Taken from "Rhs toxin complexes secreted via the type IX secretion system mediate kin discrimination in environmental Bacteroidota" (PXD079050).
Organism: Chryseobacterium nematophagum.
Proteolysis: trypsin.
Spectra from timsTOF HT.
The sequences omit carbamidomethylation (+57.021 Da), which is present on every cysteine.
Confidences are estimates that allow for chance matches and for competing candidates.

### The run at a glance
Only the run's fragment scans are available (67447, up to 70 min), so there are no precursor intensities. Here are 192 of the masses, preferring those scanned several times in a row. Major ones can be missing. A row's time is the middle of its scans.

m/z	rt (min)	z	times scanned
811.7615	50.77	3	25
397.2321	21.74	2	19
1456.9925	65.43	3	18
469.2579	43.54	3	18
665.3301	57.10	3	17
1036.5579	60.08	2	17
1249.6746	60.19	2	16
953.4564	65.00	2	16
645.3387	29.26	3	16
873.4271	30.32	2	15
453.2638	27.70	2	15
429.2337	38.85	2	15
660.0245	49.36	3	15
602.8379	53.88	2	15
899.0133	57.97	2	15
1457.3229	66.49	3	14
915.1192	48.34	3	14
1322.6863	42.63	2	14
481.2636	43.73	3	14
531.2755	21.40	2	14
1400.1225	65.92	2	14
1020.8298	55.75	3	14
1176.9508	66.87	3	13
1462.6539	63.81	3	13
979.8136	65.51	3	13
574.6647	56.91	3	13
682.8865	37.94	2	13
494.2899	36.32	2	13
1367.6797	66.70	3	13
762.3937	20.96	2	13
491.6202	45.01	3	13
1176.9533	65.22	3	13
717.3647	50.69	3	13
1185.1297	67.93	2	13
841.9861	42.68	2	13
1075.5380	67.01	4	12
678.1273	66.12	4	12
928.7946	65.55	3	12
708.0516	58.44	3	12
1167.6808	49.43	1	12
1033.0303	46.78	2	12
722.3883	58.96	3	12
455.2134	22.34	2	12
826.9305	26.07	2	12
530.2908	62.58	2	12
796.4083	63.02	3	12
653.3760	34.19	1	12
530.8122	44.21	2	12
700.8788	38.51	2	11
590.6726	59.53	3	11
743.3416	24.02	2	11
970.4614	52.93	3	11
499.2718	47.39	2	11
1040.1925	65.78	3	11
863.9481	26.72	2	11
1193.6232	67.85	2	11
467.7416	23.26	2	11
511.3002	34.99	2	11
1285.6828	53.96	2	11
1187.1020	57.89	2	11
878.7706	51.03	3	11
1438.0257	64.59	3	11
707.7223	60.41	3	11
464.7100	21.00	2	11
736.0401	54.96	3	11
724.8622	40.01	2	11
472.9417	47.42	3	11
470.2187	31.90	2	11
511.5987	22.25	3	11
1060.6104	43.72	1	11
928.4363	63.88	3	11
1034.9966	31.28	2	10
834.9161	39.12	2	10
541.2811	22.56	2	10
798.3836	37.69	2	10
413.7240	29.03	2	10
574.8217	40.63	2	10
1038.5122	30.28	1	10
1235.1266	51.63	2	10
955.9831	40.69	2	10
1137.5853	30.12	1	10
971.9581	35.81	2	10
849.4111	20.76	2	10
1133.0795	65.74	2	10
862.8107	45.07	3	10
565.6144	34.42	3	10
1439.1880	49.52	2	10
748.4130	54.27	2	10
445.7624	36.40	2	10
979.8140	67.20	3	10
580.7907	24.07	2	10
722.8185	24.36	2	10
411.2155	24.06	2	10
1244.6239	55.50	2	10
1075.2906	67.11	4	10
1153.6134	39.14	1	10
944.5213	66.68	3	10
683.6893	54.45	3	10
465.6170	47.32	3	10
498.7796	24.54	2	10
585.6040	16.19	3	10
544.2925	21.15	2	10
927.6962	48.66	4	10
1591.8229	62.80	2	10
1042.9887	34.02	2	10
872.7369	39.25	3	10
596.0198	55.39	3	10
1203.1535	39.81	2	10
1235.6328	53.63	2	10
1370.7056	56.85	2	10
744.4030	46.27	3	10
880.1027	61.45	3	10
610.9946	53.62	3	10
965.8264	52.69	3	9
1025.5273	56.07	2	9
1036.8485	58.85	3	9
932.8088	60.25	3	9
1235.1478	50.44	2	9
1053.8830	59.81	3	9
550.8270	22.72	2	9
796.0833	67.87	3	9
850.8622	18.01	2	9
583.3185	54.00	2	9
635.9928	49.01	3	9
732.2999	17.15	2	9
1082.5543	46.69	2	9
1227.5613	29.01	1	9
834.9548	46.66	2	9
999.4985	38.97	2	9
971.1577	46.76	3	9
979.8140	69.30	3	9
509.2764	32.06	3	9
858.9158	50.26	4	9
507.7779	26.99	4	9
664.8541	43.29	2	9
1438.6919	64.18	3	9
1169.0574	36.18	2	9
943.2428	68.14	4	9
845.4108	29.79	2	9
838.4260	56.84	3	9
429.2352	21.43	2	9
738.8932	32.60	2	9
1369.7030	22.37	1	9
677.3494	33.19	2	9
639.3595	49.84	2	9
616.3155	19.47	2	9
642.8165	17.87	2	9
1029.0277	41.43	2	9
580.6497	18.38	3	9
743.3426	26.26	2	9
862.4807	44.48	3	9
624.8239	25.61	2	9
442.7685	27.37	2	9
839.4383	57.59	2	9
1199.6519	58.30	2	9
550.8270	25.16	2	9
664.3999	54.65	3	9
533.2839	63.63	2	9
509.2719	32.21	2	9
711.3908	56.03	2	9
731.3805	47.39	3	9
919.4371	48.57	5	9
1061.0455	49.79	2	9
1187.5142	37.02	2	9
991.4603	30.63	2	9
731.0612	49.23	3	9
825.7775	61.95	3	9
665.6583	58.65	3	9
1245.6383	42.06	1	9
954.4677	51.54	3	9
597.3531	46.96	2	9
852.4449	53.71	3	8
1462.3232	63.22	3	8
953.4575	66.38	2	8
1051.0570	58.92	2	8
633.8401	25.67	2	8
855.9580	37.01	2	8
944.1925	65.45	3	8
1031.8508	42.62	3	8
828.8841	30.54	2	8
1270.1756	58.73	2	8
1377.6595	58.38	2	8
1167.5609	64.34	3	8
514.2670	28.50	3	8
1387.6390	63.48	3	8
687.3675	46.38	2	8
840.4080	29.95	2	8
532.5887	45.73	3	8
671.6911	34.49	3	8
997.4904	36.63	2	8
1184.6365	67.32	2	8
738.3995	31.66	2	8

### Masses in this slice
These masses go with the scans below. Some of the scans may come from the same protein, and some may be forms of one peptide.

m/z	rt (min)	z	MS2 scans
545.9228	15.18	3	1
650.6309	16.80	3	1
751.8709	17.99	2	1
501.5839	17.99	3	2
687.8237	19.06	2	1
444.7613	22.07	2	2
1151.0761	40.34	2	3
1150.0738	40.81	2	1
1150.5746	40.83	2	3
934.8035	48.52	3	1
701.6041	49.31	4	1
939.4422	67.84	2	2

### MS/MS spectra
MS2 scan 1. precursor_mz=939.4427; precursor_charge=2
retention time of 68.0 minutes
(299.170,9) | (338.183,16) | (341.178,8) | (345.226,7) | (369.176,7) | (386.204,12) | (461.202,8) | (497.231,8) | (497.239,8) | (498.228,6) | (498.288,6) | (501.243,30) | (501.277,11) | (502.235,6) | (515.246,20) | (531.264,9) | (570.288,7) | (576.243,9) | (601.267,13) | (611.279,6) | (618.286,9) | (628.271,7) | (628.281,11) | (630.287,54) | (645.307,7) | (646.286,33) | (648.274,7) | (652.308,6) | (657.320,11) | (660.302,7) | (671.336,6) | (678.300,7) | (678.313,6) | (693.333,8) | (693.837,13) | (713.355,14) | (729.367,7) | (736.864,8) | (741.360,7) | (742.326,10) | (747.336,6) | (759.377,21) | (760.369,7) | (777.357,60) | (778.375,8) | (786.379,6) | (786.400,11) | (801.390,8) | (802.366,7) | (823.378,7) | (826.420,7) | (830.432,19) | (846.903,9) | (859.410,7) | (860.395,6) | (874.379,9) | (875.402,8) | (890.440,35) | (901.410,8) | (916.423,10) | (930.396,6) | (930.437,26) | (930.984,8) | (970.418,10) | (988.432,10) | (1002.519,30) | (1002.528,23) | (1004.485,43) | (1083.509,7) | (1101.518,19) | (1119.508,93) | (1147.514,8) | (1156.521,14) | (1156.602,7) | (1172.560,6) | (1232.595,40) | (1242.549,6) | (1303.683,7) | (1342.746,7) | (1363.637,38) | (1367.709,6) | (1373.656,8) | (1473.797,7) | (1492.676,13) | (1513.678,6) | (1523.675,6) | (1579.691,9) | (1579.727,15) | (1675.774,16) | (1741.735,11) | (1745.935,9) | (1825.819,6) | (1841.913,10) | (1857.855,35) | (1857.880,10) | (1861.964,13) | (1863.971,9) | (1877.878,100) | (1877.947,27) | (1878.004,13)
Sequence: GQLSEMIDNLFEYYR (secure)
From: Thiol-activated cytolysin (D1632_04095, A0A3M7LHV7)
Peaks accounted for:
b3: 299.170
y2: 338.183
b4-NH3: 369.176
b4: 386.204
b5-H2O: 497.239
y3: 501.243
b5: 515.246
b6-H2O: 628.271
y4: 630.287
b6: 646.286
b7-H2O: 741.360
b7: 759.377
y5: 777.357
y13(2+): 846.903
y6: 890.440
parent-H2O(2+): 930.437
b9-H2O: 970.418
b9: 988.432
y7: 1004.485
b10-H2O: 1083.509
b10: 1101.518
y8: 1119.508
y9: 1232.595
y10: 1363.637
y11: 1492.676
b13-NH3: 1523.675
y12: 1579.727
y13-NH3: 1675.774
parent: 1877.878

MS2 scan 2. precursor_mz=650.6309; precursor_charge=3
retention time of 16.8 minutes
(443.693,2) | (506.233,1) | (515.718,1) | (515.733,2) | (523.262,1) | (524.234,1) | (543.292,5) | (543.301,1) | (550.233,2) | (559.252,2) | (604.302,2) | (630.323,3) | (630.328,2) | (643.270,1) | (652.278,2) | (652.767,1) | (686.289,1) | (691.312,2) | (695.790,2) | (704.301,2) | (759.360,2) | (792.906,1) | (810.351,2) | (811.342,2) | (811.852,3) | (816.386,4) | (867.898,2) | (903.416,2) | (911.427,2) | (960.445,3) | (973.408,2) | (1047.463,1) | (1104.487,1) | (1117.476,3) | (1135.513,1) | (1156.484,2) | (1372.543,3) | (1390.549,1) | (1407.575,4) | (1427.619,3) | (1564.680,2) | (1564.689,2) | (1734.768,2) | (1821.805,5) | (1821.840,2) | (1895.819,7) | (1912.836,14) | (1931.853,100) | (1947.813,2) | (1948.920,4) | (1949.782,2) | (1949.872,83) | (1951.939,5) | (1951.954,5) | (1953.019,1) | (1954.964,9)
Sequence: QSLGHGQ[+0.9840]HGSGSGQ[+0.9840]SPSPSR (probable)
From: Hornerin (HRNR, Q86YZ3, Homo sapiens), a common contaminant
Peaks accounted for:
b9-NH3(2+): 443.693
b5-NH3: 506.233
b11-NH3(2+): 515.718
b5: 523.262
b11(2+): 524.234
y5: 543.292
y6: 630.323
b14-NH3(2+): 652.278
b7-H2O: 691.312
b15-NH3(2+): 695.790
b15(2+): 704.301
y7: 759.360
y17(2+): 811.342
y8: 816.386
y18(2+): 867.898
b9: 903.416
y19(2+): 911.427
y10: 960.445
b10-NH3: 973.408
b11: 1047.463
y12: 1104.487
b12-NH3: 1117.476
b15-NH3: 1390.549
b15: 1407.575
y15: 1427.619
y16: 1564.680
y18: 1734.768
y19: 1821.805
parent: 1949.872

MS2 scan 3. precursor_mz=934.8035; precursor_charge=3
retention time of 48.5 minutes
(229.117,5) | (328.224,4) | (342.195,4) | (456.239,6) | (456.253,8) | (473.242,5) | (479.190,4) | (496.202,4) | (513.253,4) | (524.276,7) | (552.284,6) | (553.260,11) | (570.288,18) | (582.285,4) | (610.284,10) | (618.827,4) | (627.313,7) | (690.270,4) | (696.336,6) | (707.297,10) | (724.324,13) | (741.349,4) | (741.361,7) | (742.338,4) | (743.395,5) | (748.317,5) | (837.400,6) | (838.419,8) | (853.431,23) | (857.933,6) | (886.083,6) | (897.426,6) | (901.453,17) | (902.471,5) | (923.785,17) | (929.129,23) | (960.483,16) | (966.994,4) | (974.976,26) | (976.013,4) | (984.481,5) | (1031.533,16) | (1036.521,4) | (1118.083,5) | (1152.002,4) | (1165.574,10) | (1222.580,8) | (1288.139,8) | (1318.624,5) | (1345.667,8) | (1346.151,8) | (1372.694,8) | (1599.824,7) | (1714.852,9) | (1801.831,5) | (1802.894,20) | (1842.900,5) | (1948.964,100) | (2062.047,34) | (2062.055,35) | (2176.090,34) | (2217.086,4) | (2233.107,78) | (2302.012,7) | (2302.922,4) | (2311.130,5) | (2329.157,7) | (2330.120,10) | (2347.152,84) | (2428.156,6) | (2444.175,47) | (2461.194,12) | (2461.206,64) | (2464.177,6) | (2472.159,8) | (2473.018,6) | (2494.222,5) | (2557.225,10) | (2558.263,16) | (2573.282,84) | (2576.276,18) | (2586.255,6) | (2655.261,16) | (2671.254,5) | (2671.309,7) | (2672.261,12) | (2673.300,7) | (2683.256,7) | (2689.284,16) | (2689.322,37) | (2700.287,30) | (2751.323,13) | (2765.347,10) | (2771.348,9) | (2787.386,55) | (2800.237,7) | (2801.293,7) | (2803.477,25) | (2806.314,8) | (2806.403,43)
Sequence: IDLNNGNIFSDNIHFKPNYIYYK (secure)
From: Thiol-activated cytolysin (D1632_04095, A0A3M7LHV7)
Peaks accounted for:
b2: 229.117
b4: 456.239
y3: 473.242
b5-H2O: 552.284
b5-NH3: 553.260
b5: 570.288
b6-NH3: 610.284
b6: 627.313
b7-NH3: 724.324
b7: 741.349
y11(2+): 743.395
b8-NH3: 837.400
y13(2+): 857.933
y14(2+): 901.453
parent-NH3(3+): 929.129
y7: 960.483
y15(2+): 974.976
b9-NH3: 984.481
y16(2+): 1031.533
b20(2+): 1165.574
y20-NH3(2+): 1222.580
y10: 1372.694
y12: 1599.824
b15: 1714.852
b16: 1842.900
y15: 1948.964
y16: 2062.047
y17: 2176.090
b19: 2217.086
y18: 2233.107
y19-H2O: 2329.157
b20: 2330.120
y19: 2347.152
y20-NH3: 2444.175
y20: 2461.194
y21-NH3: 2557.225
y22-H2O: 2671.309
y22-NH3: 2672.261
y22: 2689.322

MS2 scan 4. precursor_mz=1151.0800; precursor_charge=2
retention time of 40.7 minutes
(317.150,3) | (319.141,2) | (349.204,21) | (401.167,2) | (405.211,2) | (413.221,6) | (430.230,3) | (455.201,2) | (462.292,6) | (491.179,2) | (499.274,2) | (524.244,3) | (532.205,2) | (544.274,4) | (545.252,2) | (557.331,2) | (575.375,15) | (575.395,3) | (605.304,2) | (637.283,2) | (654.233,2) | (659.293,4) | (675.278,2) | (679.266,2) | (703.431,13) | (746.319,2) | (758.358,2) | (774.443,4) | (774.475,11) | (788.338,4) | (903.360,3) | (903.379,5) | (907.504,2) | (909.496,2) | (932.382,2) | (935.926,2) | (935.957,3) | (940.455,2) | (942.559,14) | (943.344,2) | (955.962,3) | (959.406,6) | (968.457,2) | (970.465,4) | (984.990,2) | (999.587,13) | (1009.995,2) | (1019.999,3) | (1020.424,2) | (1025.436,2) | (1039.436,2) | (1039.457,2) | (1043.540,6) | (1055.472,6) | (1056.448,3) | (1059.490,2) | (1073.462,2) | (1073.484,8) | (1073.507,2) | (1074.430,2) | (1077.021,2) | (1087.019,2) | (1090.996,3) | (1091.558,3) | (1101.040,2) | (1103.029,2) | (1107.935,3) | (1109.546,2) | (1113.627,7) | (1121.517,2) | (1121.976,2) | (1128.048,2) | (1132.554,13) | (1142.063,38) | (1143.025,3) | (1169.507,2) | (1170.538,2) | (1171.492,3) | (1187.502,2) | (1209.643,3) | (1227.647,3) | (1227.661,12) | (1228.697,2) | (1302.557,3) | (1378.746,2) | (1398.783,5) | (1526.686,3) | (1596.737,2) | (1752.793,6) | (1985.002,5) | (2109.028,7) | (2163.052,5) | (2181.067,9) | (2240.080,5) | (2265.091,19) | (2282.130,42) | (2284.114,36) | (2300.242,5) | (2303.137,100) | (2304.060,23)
Sequence: TNTINDEN[+0.9840]GINNGPAAQLITTK selected as M+1 (probable)
From: Thiol-activated cytolysin (D1632_04095, A0A3M7LHV7)
Peaks accounted for:
b3: 317.150
y3: 349.204
b4: 430.230
y4: 462.292
b5: 544.274
y5: 575.375
b6: 659.293
y6: 703.431
y7: 774.475
b7: 788.338
b8: 903.360
y18(2+): 935.957
y9: 942.559
y10: 999.587
b10-H2O: 1055.472
b10-NH3: 1056.448
b10: 1073.484
y11: 1113.627
parent-NH3(2+): 1142.063
b11-H2O: 1169.507
b11: 1187.502
y12-H2O: 1209.643
y12: 1227.661
b15: 1526.686
y21-H2O: 2181.067

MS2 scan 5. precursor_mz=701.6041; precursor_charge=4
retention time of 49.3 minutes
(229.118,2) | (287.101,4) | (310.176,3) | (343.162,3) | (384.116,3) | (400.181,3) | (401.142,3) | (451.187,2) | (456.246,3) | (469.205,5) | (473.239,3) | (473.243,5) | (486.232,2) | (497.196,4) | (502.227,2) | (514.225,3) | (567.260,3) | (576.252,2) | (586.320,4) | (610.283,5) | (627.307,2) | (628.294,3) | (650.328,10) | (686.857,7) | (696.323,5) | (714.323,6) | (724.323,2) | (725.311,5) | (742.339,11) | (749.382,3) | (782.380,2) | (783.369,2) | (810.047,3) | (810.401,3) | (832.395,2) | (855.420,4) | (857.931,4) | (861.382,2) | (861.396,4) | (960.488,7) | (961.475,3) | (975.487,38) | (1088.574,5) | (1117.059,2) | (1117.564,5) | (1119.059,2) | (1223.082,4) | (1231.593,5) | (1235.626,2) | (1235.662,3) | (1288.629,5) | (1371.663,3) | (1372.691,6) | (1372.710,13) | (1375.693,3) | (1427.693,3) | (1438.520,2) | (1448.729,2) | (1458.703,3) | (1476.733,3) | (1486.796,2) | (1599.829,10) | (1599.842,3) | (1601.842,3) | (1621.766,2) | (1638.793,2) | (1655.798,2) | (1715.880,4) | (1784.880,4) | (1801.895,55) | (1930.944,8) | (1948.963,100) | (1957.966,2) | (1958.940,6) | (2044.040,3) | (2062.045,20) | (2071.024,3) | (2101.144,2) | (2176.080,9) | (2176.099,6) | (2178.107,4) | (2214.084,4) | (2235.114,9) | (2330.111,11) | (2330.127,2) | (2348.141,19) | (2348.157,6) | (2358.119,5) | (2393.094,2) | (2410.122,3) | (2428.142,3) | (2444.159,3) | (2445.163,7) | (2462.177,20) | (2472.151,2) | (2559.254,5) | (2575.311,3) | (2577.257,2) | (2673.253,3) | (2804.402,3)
Relative to scan 3, this peptide measures about 1.00 Da heavier. Shared peaks include scan 3's y3, y7, y10, y12, y13(2+), y15, y16 and y17. Moved by the same mass: scan 3's b7 to 742.339, y19 to 2348.141, y20 to 2462.177.
Sequence: IDLNN[+0.9840]GNIFSDNIHFKPNYIYYK (probable)
From: Thiol-activated cytolysin (D1632_04095, A0A3M7LHV7)
Peaks accounted for:
b2: 229.118
int(NN[+0.9840]G): 287.101
y2: 310.176
int(DLN): 343.162
int(LNN[+0.9840]G): 400.181
int(NN[+0.9840]GN): 401.142
b4: 456.246
y3: 473.239
y4: 586.320
b6-H2O: 610.283
b6: 628.294
y15(3+): 650.328
y10(2+): 686.857
b7-H2O: 724.323
b7-NH3: 725.311
b7: 742.339
y5: 749.382
b8: 855.420
y13(2+): 857.931
y7: 960.488
y8: 1088.574
y18(2+): 1117.059
y18(2+) isotope: 1117.564
y20-NH3(2+): 1223.082
y20(2+): 1231.593
y10: 1372.710
y12: 1599.829
y14-NH3: 1784.880
y14: 1801.895
y15-H2O: 1930.944
y15: 1948.963
y16-H2O: 2044.040
y16: 2062.045
y17: 2176.080
y19-H2O: 2330.127
y19: 2348.141
y20-H2O: 2444.159
y20-NH3: 2445.163
y20: 2462.177
y22-NH3: 2673.253

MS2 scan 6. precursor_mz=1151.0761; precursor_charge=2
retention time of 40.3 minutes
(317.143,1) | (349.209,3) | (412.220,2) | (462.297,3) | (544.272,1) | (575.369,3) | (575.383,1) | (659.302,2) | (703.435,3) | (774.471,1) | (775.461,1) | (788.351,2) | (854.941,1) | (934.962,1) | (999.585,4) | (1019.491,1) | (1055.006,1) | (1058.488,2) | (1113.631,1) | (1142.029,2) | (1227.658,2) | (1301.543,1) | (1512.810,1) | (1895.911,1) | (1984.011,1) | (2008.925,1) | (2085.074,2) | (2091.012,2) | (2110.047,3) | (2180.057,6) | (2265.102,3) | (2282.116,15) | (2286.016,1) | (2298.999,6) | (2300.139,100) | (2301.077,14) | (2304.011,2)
Sequence: TNTINDENGIN[+0.9840]NGPAAQLITTK selected as M+1 (probable)
From: Thiol-activated cytolysin (D1632_04095, A0A3M7LHV7)
Peaks accounted for:
b3: 317.143
y3: 349.209
b4-H2O: 412.220
y4: 462.297
b5: 544.272
y5: 575.383
b6: 659.302
y6: 703.435
y7: 774.471
b7: 788.351
y10: 999.585
y11: 1113.631
b12: 1301.543
y15: 1512.810
y19: 1984.011
y20: 2085.074
parent: 2300.139

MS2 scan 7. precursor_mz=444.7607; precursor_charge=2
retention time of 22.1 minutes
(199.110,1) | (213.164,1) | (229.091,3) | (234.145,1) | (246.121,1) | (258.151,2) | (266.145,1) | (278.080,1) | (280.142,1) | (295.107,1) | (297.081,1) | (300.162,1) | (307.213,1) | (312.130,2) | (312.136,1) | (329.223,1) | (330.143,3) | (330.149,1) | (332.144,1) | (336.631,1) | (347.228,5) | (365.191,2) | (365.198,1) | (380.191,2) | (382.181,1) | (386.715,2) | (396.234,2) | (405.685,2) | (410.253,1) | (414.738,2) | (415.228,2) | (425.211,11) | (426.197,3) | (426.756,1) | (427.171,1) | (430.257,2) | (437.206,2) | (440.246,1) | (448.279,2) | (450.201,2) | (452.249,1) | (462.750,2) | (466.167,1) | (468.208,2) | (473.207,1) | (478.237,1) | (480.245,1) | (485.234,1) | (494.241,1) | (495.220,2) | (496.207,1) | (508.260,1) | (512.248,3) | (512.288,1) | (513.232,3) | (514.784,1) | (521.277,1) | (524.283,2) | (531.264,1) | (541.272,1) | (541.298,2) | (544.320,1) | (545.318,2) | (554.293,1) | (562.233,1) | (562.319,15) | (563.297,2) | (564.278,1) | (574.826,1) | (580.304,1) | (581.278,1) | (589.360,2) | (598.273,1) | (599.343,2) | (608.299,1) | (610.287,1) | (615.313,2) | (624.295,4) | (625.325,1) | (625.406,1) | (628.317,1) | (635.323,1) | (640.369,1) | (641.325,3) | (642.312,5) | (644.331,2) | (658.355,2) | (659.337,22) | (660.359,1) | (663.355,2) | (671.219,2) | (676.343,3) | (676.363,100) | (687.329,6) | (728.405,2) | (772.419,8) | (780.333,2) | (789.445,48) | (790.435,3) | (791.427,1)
Sequence: VLNNTLSK (secure)
From: Lipoprotein (D1632_14980, A0A3M7LA18)
Peaks accounted for:
y2: 234.145
int(NNT-H2O): 312.130
y3-H2O: 329.223
int(NNT): 330.143
y3: 347.228
y7-NH3(2+): 386.715
y4: 448.279
b5-H2O: 524.283
y5: 562.319
y6-H2O: 658.355
y6-NH3: 659.337
y6: 676.363
y7-NH3: 772.419
y7: 789.445

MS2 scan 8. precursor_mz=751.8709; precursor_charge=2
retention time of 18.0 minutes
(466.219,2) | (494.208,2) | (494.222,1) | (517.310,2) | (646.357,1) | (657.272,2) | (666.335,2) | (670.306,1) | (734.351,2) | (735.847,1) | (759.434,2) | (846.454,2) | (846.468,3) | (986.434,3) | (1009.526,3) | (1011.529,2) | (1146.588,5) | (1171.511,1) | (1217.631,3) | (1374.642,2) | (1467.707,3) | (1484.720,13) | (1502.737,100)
Sequence: GNNAHYSLEGQGKK (secure)
From: Lipoprotein (D1632_14980, A0A3M7LA18)
Peaks accounted for:
b5: 494.208
y5: 517.310
y6: 646.357
b6: 657.272
y12(2+): 666.335
b13-NH3(2+): 670.306
y7: 759.434
y8: 846.468
b9: 986.434
y9: 1009.526
y10: 1146.588
b11: 1171.511
y11: 1217.631
parent: 1502.737

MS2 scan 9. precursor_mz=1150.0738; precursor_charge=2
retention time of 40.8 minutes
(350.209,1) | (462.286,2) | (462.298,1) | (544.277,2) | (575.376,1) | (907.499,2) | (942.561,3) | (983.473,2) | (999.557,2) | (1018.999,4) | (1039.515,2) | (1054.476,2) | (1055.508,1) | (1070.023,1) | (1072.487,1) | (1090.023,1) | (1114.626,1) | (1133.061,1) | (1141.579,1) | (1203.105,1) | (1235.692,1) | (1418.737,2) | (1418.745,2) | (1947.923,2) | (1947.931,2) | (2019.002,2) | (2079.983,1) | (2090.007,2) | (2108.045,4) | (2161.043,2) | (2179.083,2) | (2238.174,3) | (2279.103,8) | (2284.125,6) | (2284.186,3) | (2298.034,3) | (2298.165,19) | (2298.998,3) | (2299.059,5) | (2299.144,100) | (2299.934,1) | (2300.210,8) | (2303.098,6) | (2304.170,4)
Sequence: TNTINDENGINNGPAAQLITTK (uncertain)
From: Thiol-activated cytolysin (D1632_04095, A0A3M7LHV7), if the peptide is right
Peaks accounted for:
y4: 462.298
b5: 544.277
y5: 575.376
y9: 942.561
b10-H2O: 1054.476
b10: 1072.487
parent-NH3(2+): 1141.579
parent: 2299.144

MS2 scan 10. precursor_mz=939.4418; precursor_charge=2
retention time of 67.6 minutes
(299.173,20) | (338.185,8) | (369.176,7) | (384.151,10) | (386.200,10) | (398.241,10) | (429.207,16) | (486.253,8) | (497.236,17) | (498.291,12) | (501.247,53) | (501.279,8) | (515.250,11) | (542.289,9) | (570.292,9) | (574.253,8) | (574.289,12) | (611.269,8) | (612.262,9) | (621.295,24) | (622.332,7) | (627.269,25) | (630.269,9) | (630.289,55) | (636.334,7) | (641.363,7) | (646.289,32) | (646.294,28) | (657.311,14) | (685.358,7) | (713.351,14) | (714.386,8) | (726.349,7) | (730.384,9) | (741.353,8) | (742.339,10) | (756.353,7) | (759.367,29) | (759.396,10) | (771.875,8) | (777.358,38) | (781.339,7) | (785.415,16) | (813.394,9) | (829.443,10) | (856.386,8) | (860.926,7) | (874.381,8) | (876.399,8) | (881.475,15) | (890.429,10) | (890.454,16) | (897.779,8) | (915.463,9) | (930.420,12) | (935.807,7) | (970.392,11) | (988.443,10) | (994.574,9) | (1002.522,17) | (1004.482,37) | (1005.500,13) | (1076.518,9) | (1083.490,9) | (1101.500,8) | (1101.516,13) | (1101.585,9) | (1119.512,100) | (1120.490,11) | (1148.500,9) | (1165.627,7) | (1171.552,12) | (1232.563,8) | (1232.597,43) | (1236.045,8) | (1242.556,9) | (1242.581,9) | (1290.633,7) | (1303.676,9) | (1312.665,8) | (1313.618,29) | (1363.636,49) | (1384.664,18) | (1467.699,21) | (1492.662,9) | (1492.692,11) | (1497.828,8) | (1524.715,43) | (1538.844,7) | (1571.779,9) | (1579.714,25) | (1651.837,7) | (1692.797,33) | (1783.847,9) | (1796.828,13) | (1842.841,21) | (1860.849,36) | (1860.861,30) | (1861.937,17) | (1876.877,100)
Same precursor as scan 1 and at about the same time. Shared peaks include that scan's y5, y6, y7, y8, y9, y10, y11 and y12.
Sequence: GQLSEMIDNLFEYYR (secure)
From: Thiol-activated cytolysin (D1632_04095, A0A3M7LHV7)
Peaks accounted for:
b3: 299.173
y2: 338.185
b4-NH3: 369.176
b4: 386.200
b5-H2O: 497.236
y3: 501.247
b5: 515.250
y4: 630.289
b6: 646.289
b7-H2O: 741.353
b7-NH3: 742.339
b7: 759.367
y5: 777.358
b8-H2O: 856.386
y6: 890.429
b9: 988.443
y7: 1004.482
y8-H2O: 1101.500
b10: 1101.516
y8: 1119.512
y9: 1232.597
y10: 1363.636
y11: 1492.692
y12: 1579.714
y13: 1692.797

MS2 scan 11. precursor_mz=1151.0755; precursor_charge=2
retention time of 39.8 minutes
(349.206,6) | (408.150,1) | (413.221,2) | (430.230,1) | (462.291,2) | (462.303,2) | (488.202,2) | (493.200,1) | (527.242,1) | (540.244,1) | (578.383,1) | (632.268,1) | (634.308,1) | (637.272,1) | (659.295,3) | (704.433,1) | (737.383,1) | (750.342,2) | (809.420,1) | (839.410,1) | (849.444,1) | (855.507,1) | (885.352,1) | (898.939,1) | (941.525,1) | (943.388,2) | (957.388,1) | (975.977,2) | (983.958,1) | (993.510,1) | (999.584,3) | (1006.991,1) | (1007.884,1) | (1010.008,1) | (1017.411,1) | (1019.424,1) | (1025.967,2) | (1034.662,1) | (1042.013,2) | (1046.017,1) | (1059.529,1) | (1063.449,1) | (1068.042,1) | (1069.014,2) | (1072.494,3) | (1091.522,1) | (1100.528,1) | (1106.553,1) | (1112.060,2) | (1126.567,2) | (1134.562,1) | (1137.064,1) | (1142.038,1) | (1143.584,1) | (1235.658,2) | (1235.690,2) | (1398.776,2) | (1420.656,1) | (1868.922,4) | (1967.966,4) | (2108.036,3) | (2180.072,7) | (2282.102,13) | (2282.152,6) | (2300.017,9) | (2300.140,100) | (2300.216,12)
Sequence: TNTINDENGIN[+0.9840]NGPAAQLITTK selected as M+1 (outside chance); or TNTINDEN[+0.9840]GINN[+0.9840]GPAAQLITTK (outside chance); or TNTINDEN[+0.9840]GINNGPAAQLITTK selected as M+1 (outside chance); or TNTINDENGIN[+0.9840]N[+0.9840]GPAAQLITTK (outside chance)
From: Thiol-activated cytolysin (D1632_04095, A0A3M7LHV7), if the peptide is right
Peaks accounted for (best match):
y3: 349.206
b4: 430.230
y4: 462.291
b5-NH3: 527.242
b6: 659.295
b8-NH3: 885.352
y10: 999.584
b10: 1072.494
y21-NH3(2+): 1091.522
parent-NH3(2+): 1142.038
y14: 1398.776
parent: 2300.140

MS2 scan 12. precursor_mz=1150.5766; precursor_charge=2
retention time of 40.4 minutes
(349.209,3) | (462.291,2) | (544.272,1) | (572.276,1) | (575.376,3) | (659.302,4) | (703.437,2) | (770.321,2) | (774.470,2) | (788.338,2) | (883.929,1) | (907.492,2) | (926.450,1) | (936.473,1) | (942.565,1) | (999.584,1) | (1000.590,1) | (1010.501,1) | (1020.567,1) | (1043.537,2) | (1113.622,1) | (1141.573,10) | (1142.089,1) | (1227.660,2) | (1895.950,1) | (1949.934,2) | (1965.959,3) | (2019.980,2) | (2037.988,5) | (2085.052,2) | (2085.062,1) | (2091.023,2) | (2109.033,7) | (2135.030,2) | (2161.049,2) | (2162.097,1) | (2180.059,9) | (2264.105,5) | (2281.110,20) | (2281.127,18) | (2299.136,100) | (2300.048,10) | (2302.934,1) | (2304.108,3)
Sequence: TNTINDEN[+0.9840]GINNGPAAQLITTK (probable)
From: Thiol-activated cytolysin (D1632_04095, A0A3M7LHV7)
Peaks accounted for:
y3: 349.209
y4: 462.291
b5: 544.272
y5: 575.376
b6: 659.302
y6: 703.437
b7-H2O: 770.321
y7: 774.470
b7: 788.338
y9: 942.565
y10: 999.584
y10 isotope: 1000.590
y11: 1113.622
parent-H2O(2+): 1141.573
y12: 1227.660
y19-H2O: 1965.959
y20: 2085.052

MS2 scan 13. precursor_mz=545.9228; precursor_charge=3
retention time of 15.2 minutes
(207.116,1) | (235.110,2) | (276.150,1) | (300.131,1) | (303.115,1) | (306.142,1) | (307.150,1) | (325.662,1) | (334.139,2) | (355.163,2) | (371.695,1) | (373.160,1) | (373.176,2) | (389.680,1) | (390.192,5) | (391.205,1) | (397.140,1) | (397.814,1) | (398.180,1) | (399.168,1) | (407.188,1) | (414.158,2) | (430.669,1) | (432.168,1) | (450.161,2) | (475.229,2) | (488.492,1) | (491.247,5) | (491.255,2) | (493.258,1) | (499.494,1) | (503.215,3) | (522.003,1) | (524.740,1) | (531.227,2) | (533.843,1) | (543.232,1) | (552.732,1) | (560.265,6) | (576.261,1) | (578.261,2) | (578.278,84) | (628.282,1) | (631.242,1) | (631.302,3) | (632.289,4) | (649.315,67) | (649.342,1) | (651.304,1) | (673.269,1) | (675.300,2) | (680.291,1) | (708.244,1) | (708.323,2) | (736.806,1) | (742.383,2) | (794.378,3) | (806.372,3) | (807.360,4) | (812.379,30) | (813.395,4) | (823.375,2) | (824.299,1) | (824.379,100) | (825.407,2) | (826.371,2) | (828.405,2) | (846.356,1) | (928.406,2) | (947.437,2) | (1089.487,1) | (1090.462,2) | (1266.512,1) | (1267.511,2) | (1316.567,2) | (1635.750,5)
Sequence: unknown

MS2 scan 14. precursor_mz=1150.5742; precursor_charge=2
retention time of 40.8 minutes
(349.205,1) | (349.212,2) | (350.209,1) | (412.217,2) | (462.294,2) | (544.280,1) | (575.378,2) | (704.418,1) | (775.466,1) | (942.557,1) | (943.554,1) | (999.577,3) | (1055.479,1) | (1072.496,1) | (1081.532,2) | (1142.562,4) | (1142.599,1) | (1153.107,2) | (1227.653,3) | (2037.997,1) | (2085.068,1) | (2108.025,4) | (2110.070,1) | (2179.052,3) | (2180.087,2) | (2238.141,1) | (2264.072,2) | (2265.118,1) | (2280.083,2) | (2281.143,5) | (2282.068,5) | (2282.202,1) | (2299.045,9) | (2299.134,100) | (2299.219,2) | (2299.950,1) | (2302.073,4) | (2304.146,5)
Same precursor as scan 12 and at about the same time. A modification may sit on another residue here, which would move the fragments between the two sites. Recurring here: scan 12's b5, y3, y4, y5 and y20.
Sequence: TNTINDENGINNGPAAQ[+0.9840]LITTK (uncertain); or TNTINDENGINN[+0.9840]GPAAQLITTK (outside chance); or TNTINDEN[+0.9840]GINNGPAAQLITTK (outside chance)
The site of the modification is ambiguous.
From: Thiol-activated cytolysin (D1632_04095, A0A3M7LHV7)
Peaks accounted for (best match):
y3: 349.205
b4-H2O: 412.217
y4: 462.294
b5: 544.280
y5: 575.378
y6: 704.418
y7: 775.466
y9: 943.554
b10-NH3: 1055.479
b10: 1072.496
y20: 2085.068

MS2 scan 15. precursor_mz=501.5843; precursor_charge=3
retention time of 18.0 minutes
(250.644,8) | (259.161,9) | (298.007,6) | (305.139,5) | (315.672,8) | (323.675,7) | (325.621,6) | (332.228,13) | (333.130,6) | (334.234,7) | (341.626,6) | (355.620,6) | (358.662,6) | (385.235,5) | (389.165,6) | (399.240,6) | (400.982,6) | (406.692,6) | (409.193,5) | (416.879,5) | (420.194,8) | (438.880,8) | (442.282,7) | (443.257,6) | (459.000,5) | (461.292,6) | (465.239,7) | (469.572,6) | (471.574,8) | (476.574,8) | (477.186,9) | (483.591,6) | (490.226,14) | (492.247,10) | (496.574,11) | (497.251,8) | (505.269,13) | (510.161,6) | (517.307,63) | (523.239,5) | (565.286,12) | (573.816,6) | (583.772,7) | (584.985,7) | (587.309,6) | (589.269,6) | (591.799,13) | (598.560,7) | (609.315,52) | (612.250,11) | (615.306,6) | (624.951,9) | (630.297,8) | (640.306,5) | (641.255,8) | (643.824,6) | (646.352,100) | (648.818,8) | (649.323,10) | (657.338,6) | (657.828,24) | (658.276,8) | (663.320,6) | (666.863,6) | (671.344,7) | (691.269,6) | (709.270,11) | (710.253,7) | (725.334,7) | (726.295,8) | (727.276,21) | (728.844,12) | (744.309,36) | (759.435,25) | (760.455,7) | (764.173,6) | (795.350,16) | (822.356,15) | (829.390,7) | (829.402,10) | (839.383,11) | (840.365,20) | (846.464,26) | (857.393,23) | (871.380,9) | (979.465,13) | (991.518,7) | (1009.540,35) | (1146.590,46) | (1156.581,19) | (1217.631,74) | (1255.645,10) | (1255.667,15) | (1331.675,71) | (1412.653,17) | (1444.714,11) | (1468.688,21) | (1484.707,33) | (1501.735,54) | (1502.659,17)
Same neutral mass as scan 8, in a different charge state and at about the same time. Recurring here: that scan's y5, y6, y7, y8, y9, y10 and y11.
Sequence: GNNAHYSLEGQGKK (secure)
From: Lipoprotein (D1632_14980, A0A3M7LA18)
Peaks accounted for:
y5-NH3(2+): 250.644
y5(2+): 259.161
y6(2+): 323.675
y3: 332.228
b8-H2O(2+): 420.194
y4-NH3: 443.257
b5-NH3: 477.186
y9(2+): 505.269
y5: 517.307
y10-NH3(2+): 565.286
y11(2+): 609.315
y6: 646.352
y12-H2O(2+): 657.338
y12-NH3(2+): 657.828
b7-H2O: 726.295
b7-NH3: 727.276
b7: 744.309
y7: 759.435
a8: 829.390
b8-H2O: 839.383
b8-NH3: 840.365
y8: 846.464
b8: 857.393
y9-H2O: 991.518
y9: 1009.540
y10: 1146.590
y11: 1217.631
y12: 1331.675

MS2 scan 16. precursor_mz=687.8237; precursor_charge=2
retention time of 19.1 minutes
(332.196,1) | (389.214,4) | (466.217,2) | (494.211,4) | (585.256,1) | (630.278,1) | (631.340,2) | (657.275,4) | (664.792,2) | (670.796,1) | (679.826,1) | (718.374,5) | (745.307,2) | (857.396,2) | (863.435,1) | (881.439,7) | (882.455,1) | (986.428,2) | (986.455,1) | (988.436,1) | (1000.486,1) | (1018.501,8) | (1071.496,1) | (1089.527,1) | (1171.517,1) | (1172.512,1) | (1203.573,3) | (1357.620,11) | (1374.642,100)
Relative to scan 8, this peptide measures about 128.09 Da lighter. Shared peaks include scan 8's b5, b6, b9 and b11. Moved by the same mass: scan 8's y5 to 389.214 (y4 here), y7 to 631.340 (y6 here), y8 to 718.374 (y7 here), y9 to 881.439 (y8 here), y10 to 1018.501 (y9 here).
Sequence: GNNAHYSLEGQGK (secure)
From: Lipoprotein (D1632_14980, A0A3M7LA18)
Peaks accounted for:
y3: 332.196
y4: 389.214
a5: 466.217
b5: 494.211
y6: 631.340
b6: 657.275
y7: 718.374
b8: 857.396
y8-H2O: 863.435
y8: 881.439
b9: 986.428
y9-H2O: 1000.486
y9: 1018.501
y10: 1089.527
b11: 1171.517
b11 isotope: 1172.512
y11: 1203.573
parent: 1374.642

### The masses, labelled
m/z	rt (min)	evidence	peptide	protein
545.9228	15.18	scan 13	unknown	-
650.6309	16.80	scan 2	QSLGHGQ[+0.9840]HGSGSGQ[+0.9840]SPSPSR	HRNR of Homo sapiens, a contaminant
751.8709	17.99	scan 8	GNNAHYSLEGQGKK	Lipoprotein (A0A3M7LA18)
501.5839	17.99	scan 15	GNNAHYSLEGQGKK	Lipoprotein (A0A3M7LA18)
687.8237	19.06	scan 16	GNNAHYSLEGQGK	Lipoprotein (A0A3M7LA18)
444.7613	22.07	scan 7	VLNNTLSK	Lipoprotein (A0A3M7LA18)
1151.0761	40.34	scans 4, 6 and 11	TNTINDENGIN[+0.9840]NGPAAQLITTK selected as M+1	Thiol-activated cytolysin (A0A3M7LHV7)
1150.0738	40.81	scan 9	TNTINDENGINNGPAAQLITTK (uncertain)	Thiol-activated cytolysin (A0A3M7LHV7), if the peptide is right
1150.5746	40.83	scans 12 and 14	TNTINDEN[+0.9840]GINNGPAAQLITTK	Thiol-activated cytolysin (A0A3M7LHV7)
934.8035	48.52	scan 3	IDLNNGNIFSDNIHFKPNYIYYK	Thiol-activated cytolysin (A0A3M7LHV7)
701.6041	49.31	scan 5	IDLNN[+0.9840]GNIFSDNIHFKPNYIYYK	Thiol-activated cytolysin (A0A3M7LHV7)
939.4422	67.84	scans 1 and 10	GQLSEMIDNLFEYYR	Thiol-activated cytolysin (A0A3M7LHV7)

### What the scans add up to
- Scans 1, 3, 4, 5, 6, 10, 12 and 14: 3 peptides of Thiol-activated cytolysin (D1632_04095, A0A3M7LHV7). These scans cover residues 449-486 and 493-514 of its 528 residues. Scans 9 and 11 may belong here too.
- Scans 7, 8, 15 and 16: 3 peptides of Lipoprotein (D1632_14980, A0A3M7LA18). These scans cover residues 47-60 and 74-81 of its 145 residues.